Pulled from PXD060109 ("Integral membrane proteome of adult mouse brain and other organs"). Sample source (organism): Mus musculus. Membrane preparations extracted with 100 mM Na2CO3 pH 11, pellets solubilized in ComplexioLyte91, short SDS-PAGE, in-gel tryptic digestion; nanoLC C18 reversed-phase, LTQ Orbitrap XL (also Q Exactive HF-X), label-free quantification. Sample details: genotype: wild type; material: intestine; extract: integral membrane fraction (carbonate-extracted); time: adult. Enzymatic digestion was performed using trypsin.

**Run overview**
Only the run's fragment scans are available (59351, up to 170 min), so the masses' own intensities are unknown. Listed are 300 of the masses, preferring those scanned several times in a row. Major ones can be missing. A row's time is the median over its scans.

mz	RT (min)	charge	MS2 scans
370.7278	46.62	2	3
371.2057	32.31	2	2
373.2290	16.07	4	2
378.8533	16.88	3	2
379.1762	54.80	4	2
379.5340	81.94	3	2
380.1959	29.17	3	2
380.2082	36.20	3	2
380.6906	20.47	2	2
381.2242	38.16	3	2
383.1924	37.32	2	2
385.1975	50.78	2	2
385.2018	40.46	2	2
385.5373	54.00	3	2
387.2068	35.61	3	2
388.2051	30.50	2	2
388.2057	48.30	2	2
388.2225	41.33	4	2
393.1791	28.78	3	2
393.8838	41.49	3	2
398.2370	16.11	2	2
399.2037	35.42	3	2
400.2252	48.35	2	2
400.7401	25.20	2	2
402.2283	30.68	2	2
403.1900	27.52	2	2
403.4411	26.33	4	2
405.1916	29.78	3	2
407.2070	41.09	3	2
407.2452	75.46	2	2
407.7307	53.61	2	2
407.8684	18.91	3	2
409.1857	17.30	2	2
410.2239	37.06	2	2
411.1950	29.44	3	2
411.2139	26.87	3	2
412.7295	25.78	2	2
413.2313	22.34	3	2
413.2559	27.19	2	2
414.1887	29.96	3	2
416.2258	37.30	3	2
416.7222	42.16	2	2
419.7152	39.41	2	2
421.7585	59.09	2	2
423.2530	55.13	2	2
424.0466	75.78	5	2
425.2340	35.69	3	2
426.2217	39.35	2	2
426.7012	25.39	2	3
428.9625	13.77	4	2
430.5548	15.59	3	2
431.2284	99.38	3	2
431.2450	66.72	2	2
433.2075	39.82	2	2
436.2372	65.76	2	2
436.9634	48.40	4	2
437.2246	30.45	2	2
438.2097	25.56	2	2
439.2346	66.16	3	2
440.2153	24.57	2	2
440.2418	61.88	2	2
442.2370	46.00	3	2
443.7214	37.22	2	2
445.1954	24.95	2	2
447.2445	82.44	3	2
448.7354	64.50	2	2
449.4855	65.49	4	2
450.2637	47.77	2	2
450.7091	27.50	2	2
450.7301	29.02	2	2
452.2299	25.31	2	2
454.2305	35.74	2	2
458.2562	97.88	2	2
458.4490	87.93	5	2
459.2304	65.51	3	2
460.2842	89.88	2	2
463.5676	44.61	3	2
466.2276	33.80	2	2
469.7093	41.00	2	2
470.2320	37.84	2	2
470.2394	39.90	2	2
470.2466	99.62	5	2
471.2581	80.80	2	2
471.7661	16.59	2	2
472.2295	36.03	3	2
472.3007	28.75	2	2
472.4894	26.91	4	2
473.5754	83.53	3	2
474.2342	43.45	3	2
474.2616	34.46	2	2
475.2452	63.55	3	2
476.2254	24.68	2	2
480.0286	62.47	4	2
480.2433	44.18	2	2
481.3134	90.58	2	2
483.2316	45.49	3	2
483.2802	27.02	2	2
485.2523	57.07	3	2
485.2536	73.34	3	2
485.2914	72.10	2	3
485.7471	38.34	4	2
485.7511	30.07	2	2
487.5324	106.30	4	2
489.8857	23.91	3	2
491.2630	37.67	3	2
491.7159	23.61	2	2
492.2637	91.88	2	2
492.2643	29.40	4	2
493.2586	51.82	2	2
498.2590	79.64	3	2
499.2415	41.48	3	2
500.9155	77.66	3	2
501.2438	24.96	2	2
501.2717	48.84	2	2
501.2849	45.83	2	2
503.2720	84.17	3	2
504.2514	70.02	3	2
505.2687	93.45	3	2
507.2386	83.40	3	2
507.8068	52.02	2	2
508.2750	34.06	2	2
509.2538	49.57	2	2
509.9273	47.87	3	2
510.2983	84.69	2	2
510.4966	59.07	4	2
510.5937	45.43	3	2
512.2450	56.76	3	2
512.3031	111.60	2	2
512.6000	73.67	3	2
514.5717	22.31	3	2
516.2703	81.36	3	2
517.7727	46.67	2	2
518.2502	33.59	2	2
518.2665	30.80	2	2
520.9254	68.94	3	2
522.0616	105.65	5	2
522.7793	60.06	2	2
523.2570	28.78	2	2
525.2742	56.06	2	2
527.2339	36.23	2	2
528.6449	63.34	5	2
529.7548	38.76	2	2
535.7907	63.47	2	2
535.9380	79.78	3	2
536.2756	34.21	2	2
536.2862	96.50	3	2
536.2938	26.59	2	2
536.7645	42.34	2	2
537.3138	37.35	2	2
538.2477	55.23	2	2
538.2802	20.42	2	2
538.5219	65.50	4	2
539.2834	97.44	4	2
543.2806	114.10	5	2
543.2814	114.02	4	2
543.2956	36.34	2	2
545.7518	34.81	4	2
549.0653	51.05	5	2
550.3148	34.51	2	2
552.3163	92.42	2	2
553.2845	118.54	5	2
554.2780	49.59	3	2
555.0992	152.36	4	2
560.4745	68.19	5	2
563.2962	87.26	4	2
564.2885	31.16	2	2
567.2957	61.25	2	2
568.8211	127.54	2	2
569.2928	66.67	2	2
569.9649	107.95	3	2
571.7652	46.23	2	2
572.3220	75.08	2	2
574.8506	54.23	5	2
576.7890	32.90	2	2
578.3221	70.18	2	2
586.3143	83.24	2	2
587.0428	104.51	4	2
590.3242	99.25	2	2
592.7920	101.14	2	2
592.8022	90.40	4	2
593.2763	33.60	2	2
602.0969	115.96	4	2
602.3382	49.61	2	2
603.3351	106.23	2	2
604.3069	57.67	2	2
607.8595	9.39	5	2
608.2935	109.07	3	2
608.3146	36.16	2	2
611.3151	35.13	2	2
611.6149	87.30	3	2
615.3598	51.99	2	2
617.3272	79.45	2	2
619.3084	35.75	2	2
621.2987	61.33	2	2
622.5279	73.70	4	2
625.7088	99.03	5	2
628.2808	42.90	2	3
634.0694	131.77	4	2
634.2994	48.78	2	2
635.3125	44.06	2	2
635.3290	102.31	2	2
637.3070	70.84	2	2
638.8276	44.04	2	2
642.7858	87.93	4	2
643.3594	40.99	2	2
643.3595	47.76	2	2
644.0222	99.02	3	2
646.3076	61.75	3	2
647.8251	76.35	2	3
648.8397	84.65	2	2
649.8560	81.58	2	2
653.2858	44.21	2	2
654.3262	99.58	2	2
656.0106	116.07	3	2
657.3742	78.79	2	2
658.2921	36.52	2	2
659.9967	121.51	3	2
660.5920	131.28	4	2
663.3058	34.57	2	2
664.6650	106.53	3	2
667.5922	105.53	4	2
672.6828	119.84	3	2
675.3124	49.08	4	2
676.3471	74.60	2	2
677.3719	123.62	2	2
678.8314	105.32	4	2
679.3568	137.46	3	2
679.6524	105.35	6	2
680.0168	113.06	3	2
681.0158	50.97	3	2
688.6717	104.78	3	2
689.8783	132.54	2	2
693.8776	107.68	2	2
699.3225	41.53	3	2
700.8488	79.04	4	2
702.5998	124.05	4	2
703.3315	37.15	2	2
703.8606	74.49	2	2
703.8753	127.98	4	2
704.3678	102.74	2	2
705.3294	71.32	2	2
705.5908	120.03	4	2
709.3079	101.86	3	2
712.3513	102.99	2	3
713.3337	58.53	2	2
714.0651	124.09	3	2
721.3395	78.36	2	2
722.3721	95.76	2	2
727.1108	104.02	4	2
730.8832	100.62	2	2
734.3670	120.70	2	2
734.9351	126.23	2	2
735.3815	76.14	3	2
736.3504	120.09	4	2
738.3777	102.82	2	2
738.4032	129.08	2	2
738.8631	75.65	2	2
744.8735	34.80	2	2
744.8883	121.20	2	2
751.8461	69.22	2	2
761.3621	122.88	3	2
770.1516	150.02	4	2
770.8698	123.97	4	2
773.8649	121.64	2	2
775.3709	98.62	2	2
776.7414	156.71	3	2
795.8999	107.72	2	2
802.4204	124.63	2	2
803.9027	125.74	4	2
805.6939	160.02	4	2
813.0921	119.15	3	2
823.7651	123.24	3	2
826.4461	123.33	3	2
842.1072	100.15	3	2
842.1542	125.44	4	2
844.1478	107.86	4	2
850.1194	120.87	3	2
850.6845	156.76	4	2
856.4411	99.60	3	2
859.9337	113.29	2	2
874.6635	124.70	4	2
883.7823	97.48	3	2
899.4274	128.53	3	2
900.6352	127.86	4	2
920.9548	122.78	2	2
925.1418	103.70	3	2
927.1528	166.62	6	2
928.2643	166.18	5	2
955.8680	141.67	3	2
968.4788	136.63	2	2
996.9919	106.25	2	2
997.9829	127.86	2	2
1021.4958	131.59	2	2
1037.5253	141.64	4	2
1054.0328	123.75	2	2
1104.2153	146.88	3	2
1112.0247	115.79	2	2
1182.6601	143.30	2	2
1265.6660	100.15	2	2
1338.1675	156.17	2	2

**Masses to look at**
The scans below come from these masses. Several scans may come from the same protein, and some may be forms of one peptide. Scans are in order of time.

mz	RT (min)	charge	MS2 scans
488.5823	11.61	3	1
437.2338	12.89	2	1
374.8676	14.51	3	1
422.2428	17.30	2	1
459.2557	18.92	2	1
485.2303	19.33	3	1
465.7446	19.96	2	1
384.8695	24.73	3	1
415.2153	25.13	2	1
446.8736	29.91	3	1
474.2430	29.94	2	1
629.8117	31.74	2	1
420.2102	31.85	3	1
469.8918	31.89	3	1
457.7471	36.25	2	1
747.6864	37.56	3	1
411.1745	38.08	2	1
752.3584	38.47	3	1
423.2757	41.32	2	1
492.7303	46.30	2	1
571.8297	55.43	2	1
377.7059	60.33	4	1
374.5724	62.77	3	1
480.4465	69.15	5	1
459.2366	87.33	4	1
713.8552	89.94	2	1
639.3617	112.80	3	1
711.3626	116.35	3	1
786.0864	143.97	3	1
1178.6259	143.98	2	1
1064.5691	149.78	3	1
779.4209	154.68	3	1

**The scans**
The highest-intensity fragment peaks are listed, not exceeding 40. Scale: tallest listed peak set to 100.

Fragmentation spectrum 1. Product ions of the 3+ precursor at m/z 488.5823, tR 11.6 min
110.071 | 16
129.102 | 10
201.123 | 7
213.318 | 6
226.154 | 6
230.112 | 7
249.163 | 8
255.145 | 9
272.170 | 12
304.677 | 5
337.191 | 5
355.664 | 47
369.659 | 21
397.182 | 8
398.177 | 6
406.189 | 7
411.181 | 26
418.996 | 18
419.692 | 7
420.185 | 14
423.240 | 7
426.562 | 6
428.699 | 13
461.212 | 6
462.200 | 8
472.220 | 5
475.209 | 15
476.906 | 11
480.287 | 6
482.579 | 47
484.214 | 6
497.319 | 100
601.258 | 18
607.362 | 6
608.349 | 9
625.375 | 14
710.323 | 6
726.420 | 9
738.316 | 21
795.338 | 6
Peaks accounted for:
- y4, 497.319
- prec-H2O³⁺, 482.579
- b7-H2O²⁺, 411.181
- b6, 738.316
- b6²⁺, 369.659
- b5, 601.258
- imm. H, 110.071
- b8-H2O²⁺, 475.209
- b7²⁺, 420.185
- y5, 625.375
- y2, 272.170
- y2-NH3, 255.145
- y5-NH3, 608.349
- y6, 726.420
- y4²⁺, 249.163
- TQ internal, 230.112
- y7-H2O²⁺, 423.240
- b8²⁺, 484.214
- y4-NH3, 480.287
- a6, 710.323
- y10³⁺, 426.562
- PK internal, 226.154
- y5-NH3²⁺, 304.677
- b4, 472.220
Top candidate: ADREEHTQPKPR
Probability correct: 99%

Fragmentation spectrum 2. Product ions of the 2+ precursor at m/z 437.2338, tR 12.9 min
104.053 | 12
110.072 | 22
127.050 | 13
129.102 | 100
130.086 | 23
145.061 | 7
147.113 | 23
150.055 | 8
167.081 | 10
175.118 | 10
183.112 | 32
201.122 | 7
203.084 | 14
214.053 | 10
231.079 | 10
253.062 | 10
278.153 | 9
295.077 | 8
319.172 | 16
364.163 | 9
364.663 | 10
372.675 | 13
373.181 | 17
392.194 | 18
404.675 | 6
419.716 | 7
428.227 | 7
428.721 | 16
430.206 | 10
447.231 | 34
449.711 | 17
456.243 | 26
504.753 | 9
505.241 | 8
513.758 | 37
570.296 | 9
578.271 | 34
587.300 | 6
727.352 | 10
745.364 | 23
Peaks accounted for: none
Top candidate: unidentified

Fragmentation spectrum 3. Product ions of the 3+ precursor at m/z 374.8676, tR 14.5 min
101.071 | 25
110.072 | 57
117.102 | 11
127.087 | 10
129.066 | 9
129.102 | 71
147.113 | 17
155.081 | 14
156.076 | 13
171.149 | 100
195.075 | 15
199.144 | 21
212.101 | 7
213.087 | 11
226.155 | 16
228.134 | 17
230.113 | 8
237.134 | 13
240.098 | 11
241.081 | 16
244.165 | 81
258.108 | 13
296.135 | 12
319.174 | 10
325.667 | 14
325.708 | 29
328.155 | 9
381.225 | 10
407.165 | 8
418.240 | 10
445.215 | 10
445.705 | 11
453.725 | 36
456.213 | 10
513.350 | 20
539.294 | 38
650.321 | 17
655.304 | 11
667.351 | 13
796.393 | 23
Peaks accounted for:
- a2, 171.149
- y2, 244.165
- y1-H2O, 129.102
- imm. H, 110.072
- y5, 539.294
- y8-H2O²⁺, 453.725
- imm. Q, 101.071
- y7, 796.393
- b2, 199.144
- y6-NH3, 650.321
- y1, 147.113
- VQ internal, 228.134
- y2-H2O, 226.155
- y6-NH3²⁺, 325.667
- QE internal, 258.108
- y6, 667.351
- GTH internal, 296.135
- QE-H2O internal, 240.098
- y3, 381.225
- QE-CO internal, 230.113
Top candidate: VVQEQGTHPK
Probability correct: 99%

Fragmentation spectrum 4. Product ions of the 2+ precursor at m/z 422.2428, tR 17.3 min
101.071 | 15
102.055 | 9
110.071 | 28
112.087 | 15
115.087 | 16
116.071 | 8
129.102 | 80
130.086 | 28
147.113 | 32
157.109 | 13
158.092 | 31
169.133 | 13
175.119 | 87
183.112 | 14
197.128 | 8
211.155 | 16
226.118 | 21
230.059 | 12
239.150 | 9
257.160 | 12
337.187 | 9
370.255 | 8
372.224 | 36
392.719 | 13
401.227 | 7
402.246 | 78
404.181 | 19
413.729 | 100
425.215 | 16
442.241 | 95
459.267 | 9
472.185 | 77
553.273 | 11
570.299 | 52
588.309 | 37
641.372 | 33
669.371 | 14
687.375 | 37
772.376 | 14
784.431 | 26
Peaks accounted for:
- prec-NH3²⁺, 413.729
- b4, 442.241
- y1, 175.119
- y3, 402.246
- b5, 570.299
- y6, 687.375
- y5, 588.309
- a6, 641.372
- y1-NH3, 158.092
- b4-NH3, 425.215
- imm. R-NH3, 112.087
- imm. Q, 101.071
- b6, 669.371
- y1-H2O, 157.109
- y2-NH3, 257.160
- b5-NH3, 553.273
- b2-NH3, 239.150
Top candidate: RVADQVR
Probability correct: 99%

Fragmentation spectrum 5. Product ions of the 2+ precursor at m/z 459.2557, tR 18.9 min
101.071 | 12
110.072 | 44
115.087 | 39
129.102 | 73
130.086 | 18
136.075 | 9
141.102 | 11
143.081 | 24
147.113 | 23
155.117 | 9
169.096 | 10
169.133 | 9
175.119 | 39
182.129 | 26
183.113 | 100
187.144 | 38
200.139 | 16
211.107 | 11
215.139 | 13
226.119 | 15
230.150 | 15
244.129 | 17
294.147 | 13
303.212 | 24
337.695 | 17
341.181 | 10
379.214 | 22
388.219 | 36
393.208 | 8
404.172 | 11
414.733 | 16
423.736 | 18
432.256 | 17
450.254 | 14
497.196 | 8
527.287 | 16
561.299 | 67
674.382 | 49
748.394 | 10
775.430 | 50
Peaks accounted for:
- y4, 561.299
- y6, 775.430
- y5, 674.382
- y1, 175.119
- a2, 115.087
- TL-CO internal, 187.144
- y6²⁺, 388.219
- y2, 303.212
- b2, 143.081
- y6-H2O²⁺, 379.214
- y7²⁺, 423.736
- y5²⁺, 337.695
- y3, 432.256
- b3, 244.129
- y7-H2O²⁺, 414.733
- b3-H2O, 226.119
- prec-H2O²⁺, 450.254
- TL internal, 215.139
Top candidate: AATLEEKR
Probability correct: 99%

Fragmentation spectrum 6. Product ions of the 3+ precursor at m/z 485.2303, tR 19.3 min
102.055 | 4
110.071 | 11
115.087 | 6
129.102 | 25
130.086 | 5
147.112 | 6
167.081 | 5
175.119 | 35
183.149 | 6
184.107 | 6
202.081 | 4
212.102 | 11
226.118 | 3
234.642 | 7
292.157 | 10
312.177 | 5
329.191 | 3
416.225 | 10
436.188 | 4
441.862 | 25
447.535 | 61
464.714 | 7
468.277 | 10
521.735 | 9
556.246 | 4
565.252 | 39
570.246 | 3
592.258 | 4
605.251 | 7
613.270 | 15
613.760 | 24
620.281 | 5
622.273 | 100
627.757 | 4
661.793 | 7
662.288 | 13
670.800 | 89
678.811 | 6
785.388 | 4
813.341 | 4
Peaks accounted for:
- y10²⁺, 622.273
- y11²⁺, 670.800
- y11³⁺, 447.535
- y9²⁺, 565.252
- y1, 175.119
- y10-NH3²⁺, 613.760
- y10-H2O²⁺, 613.270
- y11-NH3²⁺, 662.288
- PN internal, 212.102
- imm. H, 110.071
- y4²⁺, 292.157
- y3, 468.277
- y8²⁺, 521.735
- y11-H2O²⁺, 661.793
- y7²⁺, 464.714
- y3²⁺, 234.642
- PN-CO internal, 184.107
- a2, 183.149
- y2, 312.177
- y9-H2O²⁺, 556.246
- imm. E, 102.055
- NS internal, 202.081
Top candidate: IPNSNSEEDRHR
Probability correct: 99%

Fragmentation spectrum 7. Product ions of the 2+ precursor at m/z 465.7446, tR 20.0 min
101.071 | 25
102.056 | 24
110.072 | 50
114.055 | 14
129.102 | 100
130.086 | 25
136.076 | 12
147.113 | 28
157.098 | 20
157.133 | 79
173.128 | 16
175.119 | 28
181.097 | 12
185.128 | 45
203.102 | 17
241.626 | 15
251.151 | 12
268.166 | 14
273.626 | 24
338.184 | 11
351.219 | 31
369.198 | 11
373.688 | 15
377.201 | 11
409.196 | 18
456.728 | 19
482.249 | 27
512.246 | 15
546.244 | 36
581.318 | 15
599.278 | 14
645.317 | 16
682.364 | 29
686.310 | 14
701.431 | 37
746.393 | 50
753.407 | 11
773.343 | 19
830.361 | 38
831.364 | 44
Peaks accounted for:
- a2, 157.133
- imm. H, 110.072
- b2, 185.128
- y4, 546.244
- y6-CH4SO, 682.364
- y1, 175.119
- y4-CH4SO, 482.249
- y4²⁺, 273.626
- y7²⁺, 409.196
- y5, 645.317
- y4-CH4SO²⁺, 241.626
- y5-CH4SO, 581.318
- y6²⁺, 373.688
- b3-H2O, 268.166
- y7-CH4SO²⁺, 377.201
- TVH internal, 338.184
Top candidate: LATVHM(ox)SR
Probability correct: 99%

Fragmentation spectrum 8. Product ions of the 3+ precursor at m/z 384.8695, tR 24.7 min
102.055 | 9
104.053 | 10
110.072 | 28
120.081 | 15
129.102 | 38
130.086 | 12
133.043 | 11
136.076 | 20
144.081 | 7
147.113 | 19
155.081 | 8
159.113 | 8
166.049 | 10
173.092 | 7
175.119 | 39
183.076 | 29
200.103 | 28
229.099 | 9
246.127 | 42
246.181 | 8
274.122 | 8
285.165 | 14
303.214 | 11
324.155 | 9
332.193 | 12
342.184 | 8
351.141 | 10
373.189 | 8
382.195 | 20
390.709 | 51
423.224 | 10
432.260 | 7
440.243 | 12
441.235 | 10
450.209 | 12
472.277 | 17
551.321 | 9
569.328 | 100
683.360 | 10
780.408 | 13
Peaks accounted for:
- y6²⁺, 390.709
- a2, 246.127
- y1, 175.119
- imm. H, 110.072
- y6-NH3²⁺, 382.195
- y4²⁺, 285.165
- y6, 780.408
- y7²⁺, 440.243
- a1, 133.043
- y2, 303.214
- y5, 683.360
- imm. E, 102.055
- b3, 373.189
- b2, 274.122
- y5²⁺, 342.184
- y3, 432.260
Top candidate: C(cam)IVPNHEKR
Probability correct: 99%

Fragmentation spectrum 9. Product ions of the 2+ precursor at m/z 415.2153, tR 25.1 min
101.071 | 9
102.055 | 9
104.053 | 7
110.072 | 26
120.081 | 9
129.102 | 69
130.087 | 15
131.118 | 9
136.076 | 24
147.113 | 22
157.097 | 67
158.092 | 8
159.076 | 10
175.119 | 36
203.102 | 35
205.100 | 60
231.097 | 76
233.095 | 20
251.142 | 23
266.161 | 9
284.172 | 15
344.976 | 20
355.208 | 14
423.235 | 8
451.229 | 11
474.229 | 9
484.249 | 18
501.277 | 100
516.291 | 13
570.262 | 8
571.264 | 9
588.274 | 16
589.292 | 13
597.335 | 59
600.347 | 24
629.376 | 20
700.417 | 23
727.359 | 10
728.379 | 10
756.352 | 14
Peaks accounted for:
- y1-H2O, 129.102
- a2, 205.100
- y5, 597.335
- imm. H, 110.072
- y1, 147.113
- b2, 233.095
- y4, 484.249
- y2, 284.172
- y1-NH3, 130.087
- y3, 355.208
- LEAH internal, 451.229
- y6, 728.379
- imm. E, 102.055
- y2-H2O, 266.161
- imm. M, 104.053
Top candidate: TMLEAHK
Probability correct: 99%

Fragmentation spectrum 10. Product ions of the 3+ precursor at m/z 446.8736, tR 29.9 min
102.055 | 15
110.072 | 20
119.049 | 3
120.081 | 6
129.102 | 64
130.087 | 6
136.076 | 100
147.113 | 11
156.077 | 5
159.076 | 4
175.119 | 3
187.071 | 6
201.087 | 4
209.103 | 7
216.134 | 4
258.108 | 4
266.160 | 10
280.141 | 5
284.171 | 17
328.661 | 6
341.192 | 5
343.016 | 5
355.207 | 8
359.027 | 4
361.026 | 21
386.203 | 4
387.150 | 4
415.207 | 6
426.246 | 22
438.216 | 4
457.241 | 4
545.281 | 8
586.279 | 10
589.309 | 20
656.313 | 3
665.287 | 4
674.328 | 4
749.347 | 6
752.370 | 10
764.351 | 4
Peaks accounted for:
- imm. Y, 136.076
- y1-H2O, 129.102
- imm. H, 110.072
- y2, 284.171
- imm. E, 102.055
- y1, 147.113
- y2-H2O, 266.160
- y5, 545.281
- y1-NH3, 130.087
- imm. F, 120.081
- EG internal, 187.071
- y6-H2O²⁺, 328.661
- y3, 341.192
- EG-CO internal, 159.076
- b2, 216.134
- y6, 674.328
- b6, 665.287
- y6-H2O, 656.313
Top candidate: SKGNYDEGFGHK
Probability correct: 99%
Further peaks fit a co-eluting peptide: AKADAEYYAAHK (3+, m/z 446.55): y3 355.207, b4 386.203, y4 426.246, b5 457.241, b6 586.279, y5 589.309, b7 749.347, y6 752.370

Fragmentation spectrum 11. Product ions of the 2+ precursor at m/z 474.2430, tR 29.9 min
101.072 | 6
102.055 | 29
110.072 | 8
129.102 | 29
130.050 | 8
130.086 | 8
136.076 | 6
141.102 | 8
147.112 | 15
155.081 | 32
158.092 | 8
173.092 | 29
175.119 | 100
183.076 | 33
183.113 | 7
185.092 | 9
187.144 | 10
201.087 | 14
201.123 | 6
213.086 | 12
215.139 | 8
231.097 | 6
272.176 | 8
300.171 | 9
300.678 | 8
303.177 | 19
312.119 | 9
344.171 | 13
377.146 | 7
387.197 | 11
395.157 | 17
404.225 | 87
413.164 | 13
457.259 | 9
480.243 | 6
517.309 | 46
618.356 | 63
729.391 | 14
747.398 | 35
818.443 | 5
Peaks accounted for:
- y1, 175.119
- y3, 404.225
- y5, 618.356
- y4, 517.309
- y6, 747.398
- b2-H2O, 183.076
- a2, 173.092
- a1, 102.055
- y2, 303.177
- y6-H2O, 729.391
- b2, 201.087
- b4-H2O, 413.164
- ET-H2O internal, 213.086
- y3-NH3, 387.197
- TL-CO internal, 187.144
- b3-H2O, 312.119
- TL internal, 215.139
- y5-H2O²⁺, 300.678
- y1-NH3, 158.092
- ET internal, 231.097
- imm. Q, 101.072
- y7, 818.443
Top candidate: EAETLTQR
Probability correct: 99%

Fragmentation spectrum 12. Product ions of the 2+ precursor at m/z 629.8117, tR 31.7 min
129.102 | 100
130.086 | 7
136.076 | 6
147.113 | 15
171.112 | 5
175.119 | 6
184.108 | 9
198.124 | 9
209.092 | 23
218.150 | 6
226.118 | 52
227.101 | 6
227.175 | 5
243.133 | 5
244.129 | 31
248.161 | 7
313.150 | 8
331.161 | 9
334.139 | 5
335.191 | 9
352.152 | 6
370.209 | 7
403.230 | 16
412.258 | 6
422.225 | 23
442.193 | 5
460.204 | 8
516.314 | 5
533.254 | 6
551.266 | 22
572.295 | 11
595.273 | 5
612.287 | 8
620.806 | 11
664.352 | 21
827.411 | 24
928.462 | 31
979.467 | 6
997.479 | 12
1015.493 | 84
Peaks accounted for:
- y1-H2O, 129.102
- y9, 1015.493
- b2-H2O, 226.118
- b2, 244.129
- y8, 928.462
- y7, 827.411
- y4, 422.225
- y5, 551.266
- y6, 664.352
- y1, 147.113
- y9-H2O, 997.479
- y10²⁺, 572.295
- prec-H2O²⁺, 620.806
- y3, 335.191
- b3, 331.161
- b3-H2O, 313.150
- y2, 248.161
- y1-NH3, 130.086
- STY internal, 352.152
- b2-NH3, 227.101
- imm. Y, 136.076
- y5-H2O, 533.254
- STY-H2O internal, 334.139
- IE internal, 243.133
- b5, 595.273
Top candidate: DKSTYIESSTK
Probability correct: 99%

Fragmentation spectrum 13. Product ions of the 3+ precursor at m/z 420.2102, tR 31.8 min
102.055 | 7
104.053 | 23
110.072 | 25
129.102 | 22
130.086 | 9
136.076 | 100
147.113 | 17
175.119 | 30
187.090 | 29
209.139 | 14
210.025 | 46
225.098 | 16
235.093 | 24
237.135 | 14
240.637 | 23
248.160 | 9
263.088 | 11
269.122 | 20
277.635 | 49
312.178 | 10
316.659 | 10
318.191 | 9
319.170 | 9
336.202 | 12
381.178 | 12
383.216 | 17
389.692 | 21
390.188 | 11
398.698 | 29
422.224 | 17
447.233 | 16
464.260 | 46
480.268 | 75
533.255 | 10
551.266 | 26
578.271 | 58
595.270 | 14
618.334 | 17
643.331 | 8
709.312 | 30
The same neutral mass as scan 12, at another charge and at about the same time. Shared peaks include that scan's b5, y1, y2, y4 and y5.
Peaks accounted for:
- imm. Y, 136.076
- y5, 551.266
- y1-H2O, 129.102
- y1, 147.113
- y4, 422.224
- b5, 595.270
- y5-H2O, 533.255
- y1-NH3, 130.086
- y2, 248.160
- imm. E, 102.055
Top candidate: DKSTYIESSTK
Probability correct: 99%
Further peaks fit a co-eluting peptide: HVVQPGYPAHR (3+, m/z 420.89): y1 175.119, b2 237.135, y2 312.178, b3 336.202, y3 383.216, b4 464.260, y4 480.268, b6 618.334, y5 643.331

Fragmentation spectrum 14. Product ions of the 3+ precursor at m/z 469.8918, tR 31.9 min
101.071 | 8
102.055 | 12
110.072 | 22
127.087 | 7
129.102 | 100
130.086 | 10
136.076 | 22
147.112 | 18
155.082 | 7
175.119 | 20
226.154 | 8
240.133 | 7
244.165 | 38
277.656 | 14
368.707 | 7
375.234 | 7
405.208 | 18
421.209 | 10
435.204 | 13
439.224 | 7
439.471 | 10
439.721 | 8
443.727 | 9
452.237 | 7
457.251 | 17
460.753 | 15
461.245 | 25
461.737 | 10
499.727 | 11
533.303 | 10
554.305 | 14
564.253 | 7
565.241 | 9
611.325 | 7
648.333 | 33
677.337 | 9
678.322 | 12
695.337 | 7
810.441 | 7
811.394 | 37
Peaks accounted for:
- y1, 175.119
- y5, 457.251
- y6²⁺, 277.656
- y6, 554.305
- imm. Q, 101.071
- a2, 127.087
- b2, 155.082
- y7, 611.325
Top candidate: GPSPQDQSGPGGAPR
Probability correct: 90%

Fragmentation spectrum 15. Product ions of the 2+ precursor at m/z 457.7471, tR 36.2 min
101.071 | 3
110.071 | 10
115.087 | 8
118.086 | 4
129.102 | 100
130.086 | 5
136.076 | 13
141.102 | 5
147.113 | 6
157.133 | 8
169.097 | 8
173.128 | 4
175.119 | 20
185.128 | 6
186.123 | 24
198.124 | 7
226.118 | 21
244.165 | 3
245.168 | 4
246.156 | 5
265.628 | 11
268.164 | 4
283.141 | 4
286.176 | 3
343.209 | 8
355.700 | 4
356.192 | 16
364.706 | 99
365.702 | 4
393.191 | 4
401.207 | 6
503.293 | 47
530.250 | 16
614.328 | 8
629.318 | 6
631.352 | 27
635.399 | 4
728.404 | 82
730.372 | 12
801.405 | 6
Relative to scan 7, the neutral mass is about 16.00 Da lighter. The peaks in common include scan 7's b2 and y1. Moved by the same mass, divided by the ion's charge: scan 7's y4 to 530.250, y4²⁺ to 265.628, y5 to 629.318, y7²⁺ to 401.207.
Peaks accounted for:
- y1, 175.119
- y4, 530.250
- y6, 730.372
- y4²⁺, 265.628
- imm. H, 110.071
- a2, 157.133
- y5, 629.318
- b2, 185.128
- y7, 801.405
- y7²⁺, 401.207
- y3, 393.191
- b3-H2O, 268.164
- b3, 286.176
Top candidate: LATVHMSR
Probability correct: 99%

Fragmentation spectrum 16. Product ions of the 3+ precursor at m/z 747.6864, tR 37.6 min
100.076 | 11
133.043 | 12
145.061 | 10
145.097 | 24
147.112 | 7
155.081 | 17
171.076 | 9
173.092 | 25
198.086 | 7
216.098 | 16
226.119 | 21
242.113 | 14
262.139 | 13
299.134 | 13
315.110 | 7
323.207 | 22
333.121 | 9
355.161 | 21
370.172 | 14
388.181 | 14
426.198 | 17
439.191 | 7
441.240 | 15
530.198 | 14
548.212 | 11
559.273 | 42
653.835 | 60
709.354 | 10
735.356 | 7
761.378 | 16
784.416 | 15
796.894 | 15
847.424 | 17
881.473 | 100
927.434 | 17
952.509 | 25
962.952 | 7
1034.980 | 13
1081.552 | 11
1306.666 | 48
Peaks accounted for:
- y8, 881.473
- y12²⁺, 653.835
- y12, 1306.666
- y5, 559.273
- b2, 173.092
- y9, 952.509
- a2, 145.097
- PPK internal, 323.207
- PQE internal, 355.161
- QP internal, 226.119
- y16²⁺, 847.424
- PQEA internal, 426.198
- y17²⁺, 927.434
- b2-H2O, 155.081
- y14²⁺, 761.378
- SQ internal, 216.098
- y15²⁺, 796.894
- y7, 784.416
- y8²⁺, 441.240
- b6-H2O, 530.198
- b5-H2O, 370.172
- b5, 388.181
- b3-H2O, 242.113
- y2, 262.139
- y20²⁺, 1034.980
- b4-H2O, 299.134
- imm. C(cam), 133.043
- b6, 548.212
- y10, 1081.552
- y13-NH3²⁺, 709.354
- SG internal, 145.061
- AC(cam)T internal, 333.121
- SQ-H2O internal, 198.086
- y18²⁺, 962.952
- y1, 147.112
- AC(cam)T-H2O internal, 315.110
Top candidate: ATSGAC(cam)TASQPQEAPPKPAEDK
Probability correct: 99%

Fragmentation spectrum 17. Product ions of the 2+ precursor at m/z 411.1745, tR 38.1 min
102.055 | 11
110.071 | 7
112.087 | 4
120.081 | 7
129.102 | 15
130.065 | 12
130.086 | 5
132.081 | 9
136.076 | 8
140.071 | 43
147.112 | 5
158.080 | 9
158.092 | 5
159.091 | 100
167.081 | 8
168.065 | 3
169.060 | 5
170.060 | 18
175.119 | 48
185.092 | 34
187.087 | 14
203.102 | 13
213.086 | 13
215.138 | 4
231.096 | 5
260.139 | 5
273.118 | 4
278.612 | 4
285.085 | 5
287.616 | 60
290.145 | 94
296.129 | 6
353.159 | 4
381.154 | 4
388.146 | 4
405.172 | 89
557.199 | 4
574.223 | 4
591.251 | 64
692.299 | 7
Peaks accounted for: none
Top candidate: unidentified

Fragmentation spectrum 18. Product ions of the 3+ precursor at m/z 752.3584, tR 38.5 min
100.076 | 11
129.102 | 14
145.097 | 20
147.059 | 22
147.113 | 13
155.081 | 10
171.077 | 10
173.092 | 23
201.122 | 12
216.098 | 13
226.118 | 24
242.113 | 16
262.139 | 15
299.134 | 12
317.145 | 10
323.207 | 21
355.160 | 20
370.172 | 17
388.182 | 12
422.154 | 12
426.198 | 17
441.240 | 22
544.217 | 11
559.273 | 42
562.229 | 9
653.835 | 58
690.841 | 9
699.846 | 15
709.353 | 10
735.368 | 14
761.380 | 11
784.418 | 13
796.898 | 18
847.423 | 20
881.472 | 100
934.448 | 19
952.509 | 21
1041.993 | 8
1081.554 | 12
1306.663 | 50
Compared with scan 16, this peptide measures about 14.02 Da heavier. The peaks in common include scan 16's y8²⁺, y9, y10, y12, y12²⁺, y14²⁺, y15²⁺ and y16²⁺. Shifted by that mass, divided by the ion's charge: scan 16's b6 to 562.229, y17²⁺ to 934.448, y20²⁺ to 1041.993.
Peaks accounted for:
- y8, 881.472
- y12²⁺, 653.835
- y12, 1306.663
- y5, 559.273
- QP internal, 226.118
- b2, 173.092
- y8²⁺, 441.240
- y9, 952.509
- PPK internal, 323.207
- a2, 145.097
- PQE internal, 355.160
- y16²⁺, 847.423
- y17²⁺, 934.448
- y15²⁺, 796.898
- b5-H2O, 370.172
- PQEA internal, 426.198
- b3-H2O, 242.113
- y2, 262.139
- y1-H2O, 129.102
- SQ internal, 216.098
- y1, 147.113
- y7, 784.418
- b5, 388.182
- y10, 1081.554
- b4-H2O, 299.134
- y14²⁺, 761.380
- b6-H2O, 544.217
- b2-H2O, 155.081
- b4, 317.145
- y13-NH3²⁺, 709.353
- b6, 562.229
- y20²⁺, 1041.993
Top candidate: ATSGAC(pam)TASQPQEAPPKPAEDK
Probability correct: 90%

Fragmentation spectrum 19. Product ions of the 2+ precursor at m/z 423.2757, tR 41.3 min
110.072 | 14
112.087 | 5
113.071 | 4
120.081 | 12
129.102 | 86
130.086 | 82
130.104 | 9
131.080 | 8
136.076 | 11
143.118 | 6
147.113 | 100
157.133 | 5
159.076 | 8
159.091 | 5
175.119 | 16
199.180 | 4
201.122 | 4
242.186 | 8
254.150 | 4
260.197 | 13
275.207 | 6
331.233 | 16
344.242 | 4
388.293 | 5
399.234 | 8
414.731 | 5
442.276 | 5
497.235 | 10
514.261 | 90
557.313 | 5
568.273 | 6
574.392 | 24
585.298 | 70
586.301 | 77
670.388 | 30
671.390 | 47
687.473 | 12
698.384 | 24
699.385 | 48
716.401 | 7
Peaks accounted for:
- y1, 147.113
- y1-H2O, 129.102
- y1-NH3, 130.086
- y5, 574.392
- y6, 687.473
- y1-H2O M+1, 130.104
- b2, 159.076
- a2, 131.080
- y2, 275.207
- y3, 388.293
- b3-H2O, 254.150
- y6²⁺, 344.242
Top candidate: GTLSVLKK
Probability correct: 85%
Also possible: something else 15%
Further peaks fit a co-eluting peptide: RLEDALK (2+, m/z 422.75): y2 260.197, y3 331.233, b3 399.234, b4 514.261, b5 585.298, b6 698.384

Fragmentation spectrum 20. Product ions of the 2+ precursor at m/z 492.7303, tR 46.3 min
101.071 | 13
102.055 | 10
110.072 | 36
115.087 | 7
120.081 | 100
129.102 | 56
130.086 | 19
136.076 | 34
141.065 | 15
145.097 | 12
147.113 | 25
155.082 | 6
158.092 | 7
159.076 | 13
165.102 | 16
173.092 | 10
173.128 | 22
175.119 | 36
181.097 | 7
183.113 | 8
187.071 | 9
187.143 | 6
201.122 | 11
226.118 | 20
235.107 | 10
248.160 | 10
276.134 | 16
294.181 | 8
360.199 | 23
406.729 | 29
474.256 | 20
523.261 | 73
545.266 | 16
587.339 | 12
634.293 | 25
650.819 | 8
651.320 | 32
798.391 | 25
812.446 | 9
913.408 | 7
Peaks accounted for:
- imm. F, 120.081
- y4, 523.261
- y1, 175.119
- imm. Y, 136.076
- y5, 651.320
- y6, 798.391
- y5-NH3, 634.293
- y3, 360.199
- FQ internal, 276.134
- imm. Q, 101.071
- a2, 159.076
- b2, 187.071
- y7, 913.408
- y1-NH3, 158.092
Top candidate: ADFQYGQR
Probability correct: 99%

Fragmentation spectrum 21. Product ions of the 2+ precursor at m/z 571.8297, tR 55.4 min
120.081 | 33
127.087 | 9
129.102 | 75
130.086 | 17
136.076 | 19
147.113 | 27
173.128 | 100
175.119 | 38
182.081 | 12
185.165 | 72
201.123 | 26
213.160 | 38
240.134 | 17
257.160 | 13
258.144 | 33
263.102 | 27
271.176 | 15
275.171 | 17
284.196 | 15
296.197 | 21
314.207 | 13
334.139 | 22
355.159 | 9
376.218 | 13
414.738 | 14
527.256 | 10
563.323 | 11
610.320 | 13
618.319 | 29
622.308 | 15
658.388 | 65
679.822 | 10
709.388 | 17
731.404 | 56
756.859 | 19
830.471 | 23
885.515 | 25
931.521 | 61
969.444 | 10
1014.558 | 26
Peaks accounted for:
- y6, 658.388
- y1, 175.119
- b2, 258.144
- y9, 1014.558
- y8, 885.515
- b2-H2O, 240.134
- b3-NH3, 355.159
Top candidate: KENLPLSVSR
Probability correct: 90%
Further peaks fit a co-eluting peptide: VLTVINQTQK (2+, m/z 572.34): y1 147.113, b2 213.160, y2 275.171, b3 314.207, y3 376.218, y5 618.319, y6 731.404, y7 830.471, y8 931.521

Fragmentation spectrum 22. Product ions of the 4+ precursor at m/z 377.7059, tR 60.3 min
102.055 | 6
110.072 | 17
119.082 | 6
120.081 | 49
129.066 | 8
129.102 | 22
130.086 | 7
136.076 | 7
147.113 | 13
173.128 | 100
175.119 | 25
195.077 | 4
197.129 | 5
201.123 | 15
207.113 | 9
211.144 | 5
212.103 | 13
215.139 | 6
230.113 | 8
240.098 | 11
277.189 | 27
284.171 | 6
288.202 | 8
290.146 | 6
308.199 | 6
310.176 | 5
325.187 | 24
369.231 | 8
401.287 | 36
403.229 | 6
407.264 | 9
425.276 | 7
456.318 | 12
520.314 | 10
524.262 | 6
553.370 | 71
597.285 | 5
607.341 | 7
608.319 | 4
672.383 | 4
Peaks accounted for:
- imm. F, 120.081
- y1-H2O, 129.102
- imm. H, 110.072
- y1, 147.113
- y1-NH3, 130.086
- imm. E, 102.055
- y2, 284.171
- a2, 215.139
- y5, 672.383
Top candidate: IEQSQHLFQIHK
Probability correct: 90%

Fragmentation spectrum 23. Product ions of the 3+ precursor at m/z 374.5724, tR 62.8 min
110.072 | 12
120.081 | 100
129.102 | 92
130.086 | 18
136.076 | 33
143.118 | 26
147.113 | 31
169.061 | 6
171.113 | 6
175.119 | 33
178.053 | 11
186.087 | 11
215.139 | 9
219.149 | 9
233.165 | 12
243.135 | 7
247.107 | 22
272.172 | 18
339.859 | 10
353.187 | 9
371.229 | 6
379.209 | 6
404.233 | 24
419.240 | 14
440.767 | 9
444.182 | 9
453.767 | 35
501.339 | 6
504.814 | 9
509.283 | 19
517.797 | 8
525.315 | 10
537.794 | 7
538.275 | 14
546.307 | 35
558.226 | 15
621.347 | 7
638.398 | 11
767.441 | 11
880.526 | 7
Peaks accounted for:
- y1-H2O, 129.102
- y1, 147.113
- y1-NH3, 130.086
- imm. H, 110.072
- y5, 638.398
- y6, 767.441
- y4, 525.315
- y8²⁺, 504.814
- y7²⁺, 440.767
- y7, 880.526
- y3-NH3, 371.229
Top candidate: IKLELHQLK
Probability correct: 99%

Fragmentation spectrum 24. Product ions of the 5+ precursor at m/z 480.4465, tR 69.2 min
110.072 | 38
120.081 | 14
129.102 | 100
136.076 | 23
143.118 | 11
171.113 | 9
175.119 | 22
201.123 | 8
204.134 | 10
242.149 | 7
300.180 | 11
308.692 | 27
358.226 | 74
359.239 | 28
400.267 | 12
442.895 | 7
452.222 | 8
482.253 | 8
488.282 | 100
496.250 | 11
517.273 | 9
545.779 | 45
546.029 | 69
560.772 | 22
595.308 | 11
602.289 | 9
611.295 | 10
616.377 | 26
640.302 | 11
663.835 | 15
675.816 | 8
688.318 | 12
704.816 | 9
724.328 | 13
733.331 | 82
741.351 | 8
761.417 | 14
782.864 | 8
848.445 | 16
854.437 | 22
Peaks accounted for: none
Top candidate: not identified

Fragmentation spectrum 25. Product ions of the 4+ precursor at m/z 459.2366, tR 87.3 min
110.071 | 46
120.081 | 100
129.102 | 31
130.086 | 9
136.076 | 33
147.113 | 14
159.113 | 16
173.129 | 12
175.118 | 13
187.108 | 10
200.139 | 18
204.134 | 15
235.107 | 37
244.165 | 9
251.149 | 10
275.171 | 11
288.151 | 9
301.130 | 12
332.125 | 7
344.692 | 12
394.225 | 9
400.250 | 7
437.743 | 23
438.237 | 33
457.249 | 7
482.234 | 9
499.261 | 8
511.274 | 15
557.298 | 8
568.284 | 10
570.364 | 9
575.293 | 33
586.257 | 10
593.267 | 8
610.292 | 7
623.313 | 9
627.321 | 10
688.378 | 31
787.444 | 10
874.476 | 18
Peaks accounted for:
- imm. F, 120.081
- imm. H, 110.071
- FS internal, 235.107
- y4, 438.237
- imm. Y, 136.076
- y5, 575.293
- y6, 688.378
- y1-H2O, 129.102
- y8²⁺, 437.743
- y8, 874.476
- a2, 200.139
- y2, 204.134
- y9²⁺, 511.274
- y1, 147.113
- y6²⁺, 344.692
- HY internal, 301.130
- y3, 275.171
- LH internal, 251.149
- y7, 787.444
- y2-NH3, 187.108
- b5, 627.321
- y5²⁺, 288.151
- b4-NH3, 482.234
- y7²⁺, 394.225
- y1-NH3, 130.086
- b4, 499.261
- b5-NH3, 610.292
Top candidate: NLRDQADFSVLHYAGK
Probability correct: 99%

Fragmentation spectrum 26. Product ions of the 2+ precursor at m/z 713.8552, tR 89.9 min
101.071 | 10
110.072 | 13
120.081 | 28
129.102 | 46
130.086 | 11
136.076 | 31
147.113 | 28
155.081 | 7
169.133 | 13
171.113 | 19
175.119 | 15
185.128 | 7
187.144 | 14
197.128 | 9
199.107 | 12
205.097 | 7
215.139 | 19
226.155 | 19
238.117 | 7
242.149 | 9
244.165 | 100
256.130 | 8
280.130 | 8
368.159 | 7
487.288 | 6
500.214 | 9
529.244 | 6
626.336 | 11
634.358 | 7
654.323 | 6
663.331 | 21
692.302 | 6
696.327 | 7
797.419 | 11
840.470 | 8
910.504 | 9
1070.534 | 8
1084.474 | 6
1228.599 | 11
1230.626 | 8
Peaks accounted for:
- y2, 244.165
- y1-H2O, 129.102
- imm. Y, 136.076
- imm. F, 120.081
- y1, 147.113
- y12²⁺, 663.331
- y2-H2O, 226.155
- a2, 171.113
- VP-CO internal, 169.133
- b2, 199.107
- y11, 1228.599
- y7, 797.419
- y1-NH3, 130.086
- VP internal, 197.128
- y8, 910.504
- b3, 256.130
- y9, 1070.534
- b3-H2O, 238.117
- PG internal, 155.081
- y6, 634.358
- y5, 487.288
- PGTC(cam)L internal, 529.244
- y12-H2O²⁺, 654.323
- b10, 1084.474
- PGTC(cam)LY internal, 692.302
Top candidate: TPGTC(cam)LYFSGVPK
Probability correct: 99%

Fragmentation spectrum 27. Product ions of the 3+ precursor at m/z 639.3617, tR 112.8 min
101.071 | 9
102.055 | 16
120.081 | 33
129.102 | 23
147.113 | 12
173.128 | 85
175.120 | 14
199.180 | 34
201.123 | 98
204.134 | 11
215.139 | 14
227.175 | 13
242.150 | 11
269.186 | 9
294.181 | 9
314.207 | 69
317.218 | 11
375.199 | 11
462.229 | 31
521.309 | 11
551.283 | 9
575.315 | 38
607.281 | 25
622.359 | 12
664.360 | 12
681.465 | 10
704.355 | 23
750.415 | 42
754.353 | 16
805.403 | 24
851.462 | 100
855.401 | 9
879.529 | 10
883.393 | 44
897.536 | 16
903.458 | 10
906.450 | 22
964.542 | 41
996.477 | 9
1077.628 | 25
Peaks accounted for:
- y5, 575.315
- y4, 462.229
- y7, 805.403
- y6, 704.355
- y8, 906.450
- imm. E, 102.055
- b8, 897.536
- y1, 175.120
- y3, 375.199
- b8-H2O, 879.529
- b6, 681.465
- imm. Q, 101.071
Top candidate: KLVLQVESLTTELSAER
Probability correct: 99%
Further peaks fit a co-eluting peptide: SILITGATGFLGK (2+, m/z 639.38): y1 147.113, b2 201.123, y2 204.134, b3 314.207, y3 317.218, y5 521.309, y6 622.359, y8 750.415, y9 851.462, y10 964.542, y11 1077.628

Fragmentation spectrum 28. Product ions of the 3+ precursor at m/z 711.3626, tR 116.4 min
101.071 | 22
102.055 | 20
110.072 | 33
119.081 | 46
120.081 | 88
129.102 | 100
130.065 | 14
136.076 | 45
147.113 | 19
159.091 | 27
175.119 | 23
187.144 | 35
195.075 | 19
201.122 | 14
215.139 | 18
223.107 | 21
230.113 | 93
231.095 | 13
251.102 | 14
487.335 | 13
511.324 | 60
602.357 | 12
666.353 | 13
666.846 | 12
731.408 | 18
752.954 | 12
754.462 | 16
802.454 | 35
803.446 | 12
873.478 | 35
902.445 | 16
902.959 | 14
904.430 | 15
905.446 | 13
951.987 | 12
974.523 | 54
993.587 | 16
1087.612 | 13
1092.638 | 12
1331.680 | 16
Peaks accounted for:
- b2, 230.113
- y9, 974.523
- y8, 873.478
- y1, 175.119
- imm. Q, 101.071
- imm. E, 102.055
- y6, 731.408
- y16²⁺, 902.445
- y12, 1331.680
- y12²⁺, 666.353
- y10, 1087.612
- y4, 487.335
- y17²⁺, 951.987
- y5, 602.357
Top candidate: TQVTELEDELTAAEDAKLR
Probability correct: 99%

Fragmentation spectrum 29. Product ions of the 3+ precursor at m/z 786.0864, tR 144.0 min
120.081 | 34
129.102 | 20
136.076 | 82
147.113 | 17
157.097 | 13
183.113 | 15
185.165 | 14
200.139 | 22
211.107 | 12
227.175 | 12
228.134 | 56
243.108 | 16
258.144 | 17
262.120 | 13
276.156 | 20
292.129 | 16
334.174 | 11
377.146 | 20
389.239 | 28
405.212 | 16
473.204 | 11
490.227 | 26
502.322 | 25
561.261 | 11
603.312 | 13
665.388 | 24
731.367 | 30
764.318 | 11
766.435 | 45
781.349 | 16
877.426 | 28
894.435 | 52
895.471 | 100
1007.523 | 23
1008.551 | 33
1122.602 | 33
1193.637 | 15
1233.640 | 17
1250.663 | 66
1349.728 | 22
Peaks accounted for:
- y7, 895.471
- imm. Y, 136.076
- y11, 1250.663
- b2, 228.134
- b8, 894.435
- y6, 766.435
- imm. F, 120.081
- y9, 1122.602
- y8, 1008.551
- b7, 731.367
- y3, 389.239
- b4, 490.227
- y4, 502.322
- y5, 665.388
- b9, 1007.523
- y12, 1349.728
- a2, 200.139
- NFD internal, 377.146
- y2, 276.156
- y1-H2O, 129.102
- y1, 147.113
- y11-NH3, 1233.640
- y2-H2O, 258.144
- GAN internal, 243.108
- IAGY internal, 405.212
- AGY internal, 292.129
- y10, 1193.637
- VG internal, 157.097
- NF internal, 262.120
- b5, 603.312
- LL internal, 227.175
- b2-NH3, 211.107
- b4-NH3, 473.204
- GYI internal, 334.174
Top candidate: INFDIAGYIVGANIETYLLEK
Probability correct: 99%

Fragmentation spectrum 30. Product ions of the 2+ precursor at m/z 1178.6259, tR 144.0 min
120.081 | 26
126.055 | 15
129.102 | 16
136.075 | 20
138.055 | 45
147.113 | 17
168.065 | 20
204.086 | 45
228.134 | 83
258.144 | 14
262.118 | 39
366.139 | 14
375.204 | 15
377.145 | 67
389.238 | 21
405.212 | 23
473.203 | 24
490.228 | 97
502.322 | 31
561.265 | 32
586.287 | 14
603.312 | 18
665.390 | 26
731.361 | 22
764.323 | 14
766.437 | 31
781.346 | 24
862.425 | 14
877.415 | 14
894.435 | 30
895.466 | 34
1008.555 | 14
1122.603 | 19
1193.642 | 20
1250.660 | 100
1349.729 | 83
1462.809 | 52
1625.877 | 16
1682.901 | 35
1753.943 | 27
The same neutral mass as scan 29, in a different charge state and at about the same time. Shared peaks include scan 29's y5, y6, y7, y8, y9, y10, y11 and y12.
Peaks accounted for:
- y11, 1250.660
- b4, 490.228
- y12, 1349.729
- b2, 228.134
- NFD internal, 377.145
- y13, 1462.809
- NF internal, 262.118
- y15, 1682.901
- y7, 895.466
- y4, 502.322
- y6, 766.437
- b8, 894.435
- y16, 1753.943
- imm. F, 120.081
- y5, 665.390
- b4-NH3, 473.203
- IAGY internal, 405.212
- b7, 731.361
- y3, 389.238
- y10, 1193.642
- imm. Y, 136.075
- y9, 1122.603
- b5, 603.312
- y1, 147.113
- y14, 1625.877
- y1-H2O, 129.102
- b3, 375.204
- b8-NH3, 877.415
- y2-H2O, 258.144
- y8, 1008.555
- b5-NH3, 586.287
Top candidate: INFDIAGYIVGANIETYLLEK
Probability correct: 99%

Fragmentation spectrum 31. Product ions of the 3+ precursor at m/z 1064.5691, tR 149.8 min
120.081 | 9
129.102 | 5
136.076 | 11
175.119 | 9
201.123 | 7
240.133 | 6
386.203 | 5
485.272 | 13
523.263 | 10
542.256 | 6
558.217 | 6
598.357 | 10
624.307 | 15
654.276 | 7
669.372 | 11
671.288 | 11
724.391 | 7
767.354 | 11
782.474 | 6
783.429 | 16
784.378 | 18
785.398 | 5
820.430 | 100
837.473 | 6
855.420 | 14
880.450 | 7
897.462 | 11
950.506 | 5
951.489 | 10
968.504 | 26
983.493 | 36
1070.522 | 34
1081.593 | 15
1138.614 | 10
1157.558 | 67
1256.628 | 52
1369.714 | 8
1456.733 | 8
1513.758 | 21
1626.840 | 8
Peaks accounted for:
- y8, 820.430
- y11, 1157.558
- y12, 1256.628
- y9, 983.493
- y10, 1070.522
- b9, 968.504
- y15, 1513.758
- b7, 784.378
- b10, 1081.593
- y6, 624.307
- b7-NH3, 767.354
- b6, 671.288
- b8, 897.462
- imm. Y, 136.076
- b11, 1138.614
- b9-NH3, 951.489
- y5, 523.263
- imm. F, 120.081
- y1, 175.119
- y16, 1626.840
- y13, 1369.714
- y14, 1456.733
- a2, 201.123
- b6-NH3, 654.276
- b8-NH3, 880.450
- b5, 542.256
- GLTN internal, 386.203
- b9-H2O, 950.506
Top candidate: IDANQELLAIGLTNVLGSLVSSYPVTGSFGR
Probability correct: 99%

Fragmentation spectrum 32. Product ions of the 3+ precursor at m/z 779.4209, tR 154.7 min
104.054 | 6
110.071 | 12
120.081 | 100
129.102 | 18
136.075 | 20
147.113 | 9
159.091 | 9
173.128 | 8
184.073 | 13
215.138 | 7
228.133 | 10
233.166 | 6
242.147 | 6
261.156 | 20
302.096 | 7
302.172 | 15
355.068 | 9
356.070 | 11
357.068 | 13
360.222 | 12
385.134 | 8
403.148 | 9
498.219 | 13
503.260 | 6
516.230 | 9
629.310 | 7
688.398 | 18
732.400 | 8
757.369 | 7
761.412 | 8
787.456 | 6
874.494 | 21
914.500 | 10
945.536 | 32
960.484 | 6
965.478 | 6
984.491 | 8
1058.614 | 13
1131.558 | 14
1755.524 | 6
Peaks accounted for:
- imm. F, 120.081
- y9, 945.536
- y8, 874.494
- y2, 261.156
- y1-H2O, 129.102
- y6, 688.398
- b11, 1131.558
- y10, 1058.614
- b5-H2O, 498.219
- y3, 360.222
- IN internal, 228.133
- y1, 147.113
- b4, 403.148
- b5, 516.230
- b4-H2O, 385.134
- b10, 984.491
- TL internal, 215.138
- b6, 629.310
- b8, 757.369
- b3, 302.096
- y7, 787.456
- LGA internal, 242.147
Top candidate: N(deam)GETLLGAINFFIASVNTLVNK
Probability correct: 98%

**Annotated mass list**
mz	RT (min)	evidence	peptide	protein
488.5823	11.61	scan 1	ADREEHTQPKPR	Lima1
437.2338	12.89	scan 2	unassigned	-
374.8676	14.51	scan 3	VVQEQGTHPK	Myh9
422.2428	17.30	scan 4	RVADQVR	Myh14
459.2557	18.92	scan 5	AATLEEKR	Myh14
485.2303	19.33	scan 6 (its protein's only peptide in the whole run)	IPNSNSEEDRHR	Tm4sf20 (rests on one peptide)
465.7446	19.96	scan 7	LATVHM(ox)SR	Clptm1
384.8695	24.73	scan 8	C(cam)IVPNHEKR	Myh14
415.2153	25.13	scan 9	TMLEAHK	Mcur1
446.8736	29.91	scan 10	SKGNYDEGFGHK	Lima1 (or a close relative)
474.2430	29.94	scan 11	EAETLTQR	Myh14
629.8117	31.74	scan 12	DKSTYIESSTK	Clptm1
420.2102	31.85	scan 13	DKSTYIESSTK	Clptm1
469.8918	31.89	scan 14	GPSPQDQSGPGGAPR	Clptm1
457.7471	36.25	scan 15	LATVHMSR	Clptm1
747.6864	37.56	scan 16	ATSGAC(cam)TASQPQEAPPKPAEDK	Clptm1
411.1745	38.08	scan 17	unassigned	-
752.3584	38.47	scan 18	ATSGAC(pam)TASQPQEAPPKPAEDK	Clptm1
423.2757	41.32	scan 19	GTLSVLKK	Lima1
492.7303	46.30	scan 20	ADFQYGQR	Abhd17a
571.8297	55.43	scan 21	KENLPLSVSR	Mcur1
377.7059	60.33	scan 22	IEQSQHLFQIHK	Arfip1
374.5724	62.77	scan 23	IKLELHQLK	Mcur1
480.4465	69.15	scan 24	unassigned	-
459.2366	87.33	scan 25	NLRDQADFSVLHYAGK	Myh14
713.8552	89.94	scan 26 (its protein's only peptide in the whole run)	TPGTC(cam)LYFSGVPK	Tmem219 (rests on one peptide)
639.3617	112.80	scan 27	KLVLQVESLTTELSAER	Myh14
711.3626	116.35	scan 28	TQVTELEDELTAAEDAKLR	Myh14
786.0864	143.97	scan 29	INFDIAGYIVGANIETYLLEK	Myh14
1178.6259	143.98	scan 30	INFDIAGYIVGANIETYLLEK	Myh14
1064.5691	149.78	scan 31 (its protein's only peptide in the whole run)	IDANQELLAIGLTNVLGSLVSSYPVTGSFGR	Slc26a11 (rests on one peptide)
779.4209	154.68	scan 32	N(deam)GETLLGAINFFIASVNTLVNK	Arfip1

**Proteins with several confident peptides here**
- Scans 1, 10 and 19: 3 peptides of LIM domain and actin-binding protein 1 (Lima1, Q9ERG0). These scans cover residues 67-74, 118-129 and 446-457 of its 753 residues. 1 of the peptides could also come from a close relative.
- Scans 4, 5, 8, 11, 25, 27, 28, 29 and 30: 8 peptides of Myosin-14 (Myh14, Q6URW6). These scans cover residues 272-292, 591-606, 699-707, 1421-1428, 1567-1585, 1746-1753, 1782-1798 and 1884-1890 of its 2000 residues.
- Scans 7, 12, 13, 14, 15, 16 and 18: 4 peptides of Putative lipid scramblase CLPTM1 (Clptm1, Q8VBZ3). These scans cover residues 76-90, 188-195, 459-469 and 640-661 of its 664 residues.
- Scans 9, 21 and 23: 3 peptides of Mitochondrial calcium uniporter regulator 1 (Mcur1, Q9CXD6). These scans cover residues 134-143, 230-238 and 308-314 of its 340 residues.
- Scans 22 and 32: 2 peptides of Arfaptin-1 (Arfip1, G5E8V9). These scans cover residues 227-248 and 290-301 of its 373 residues.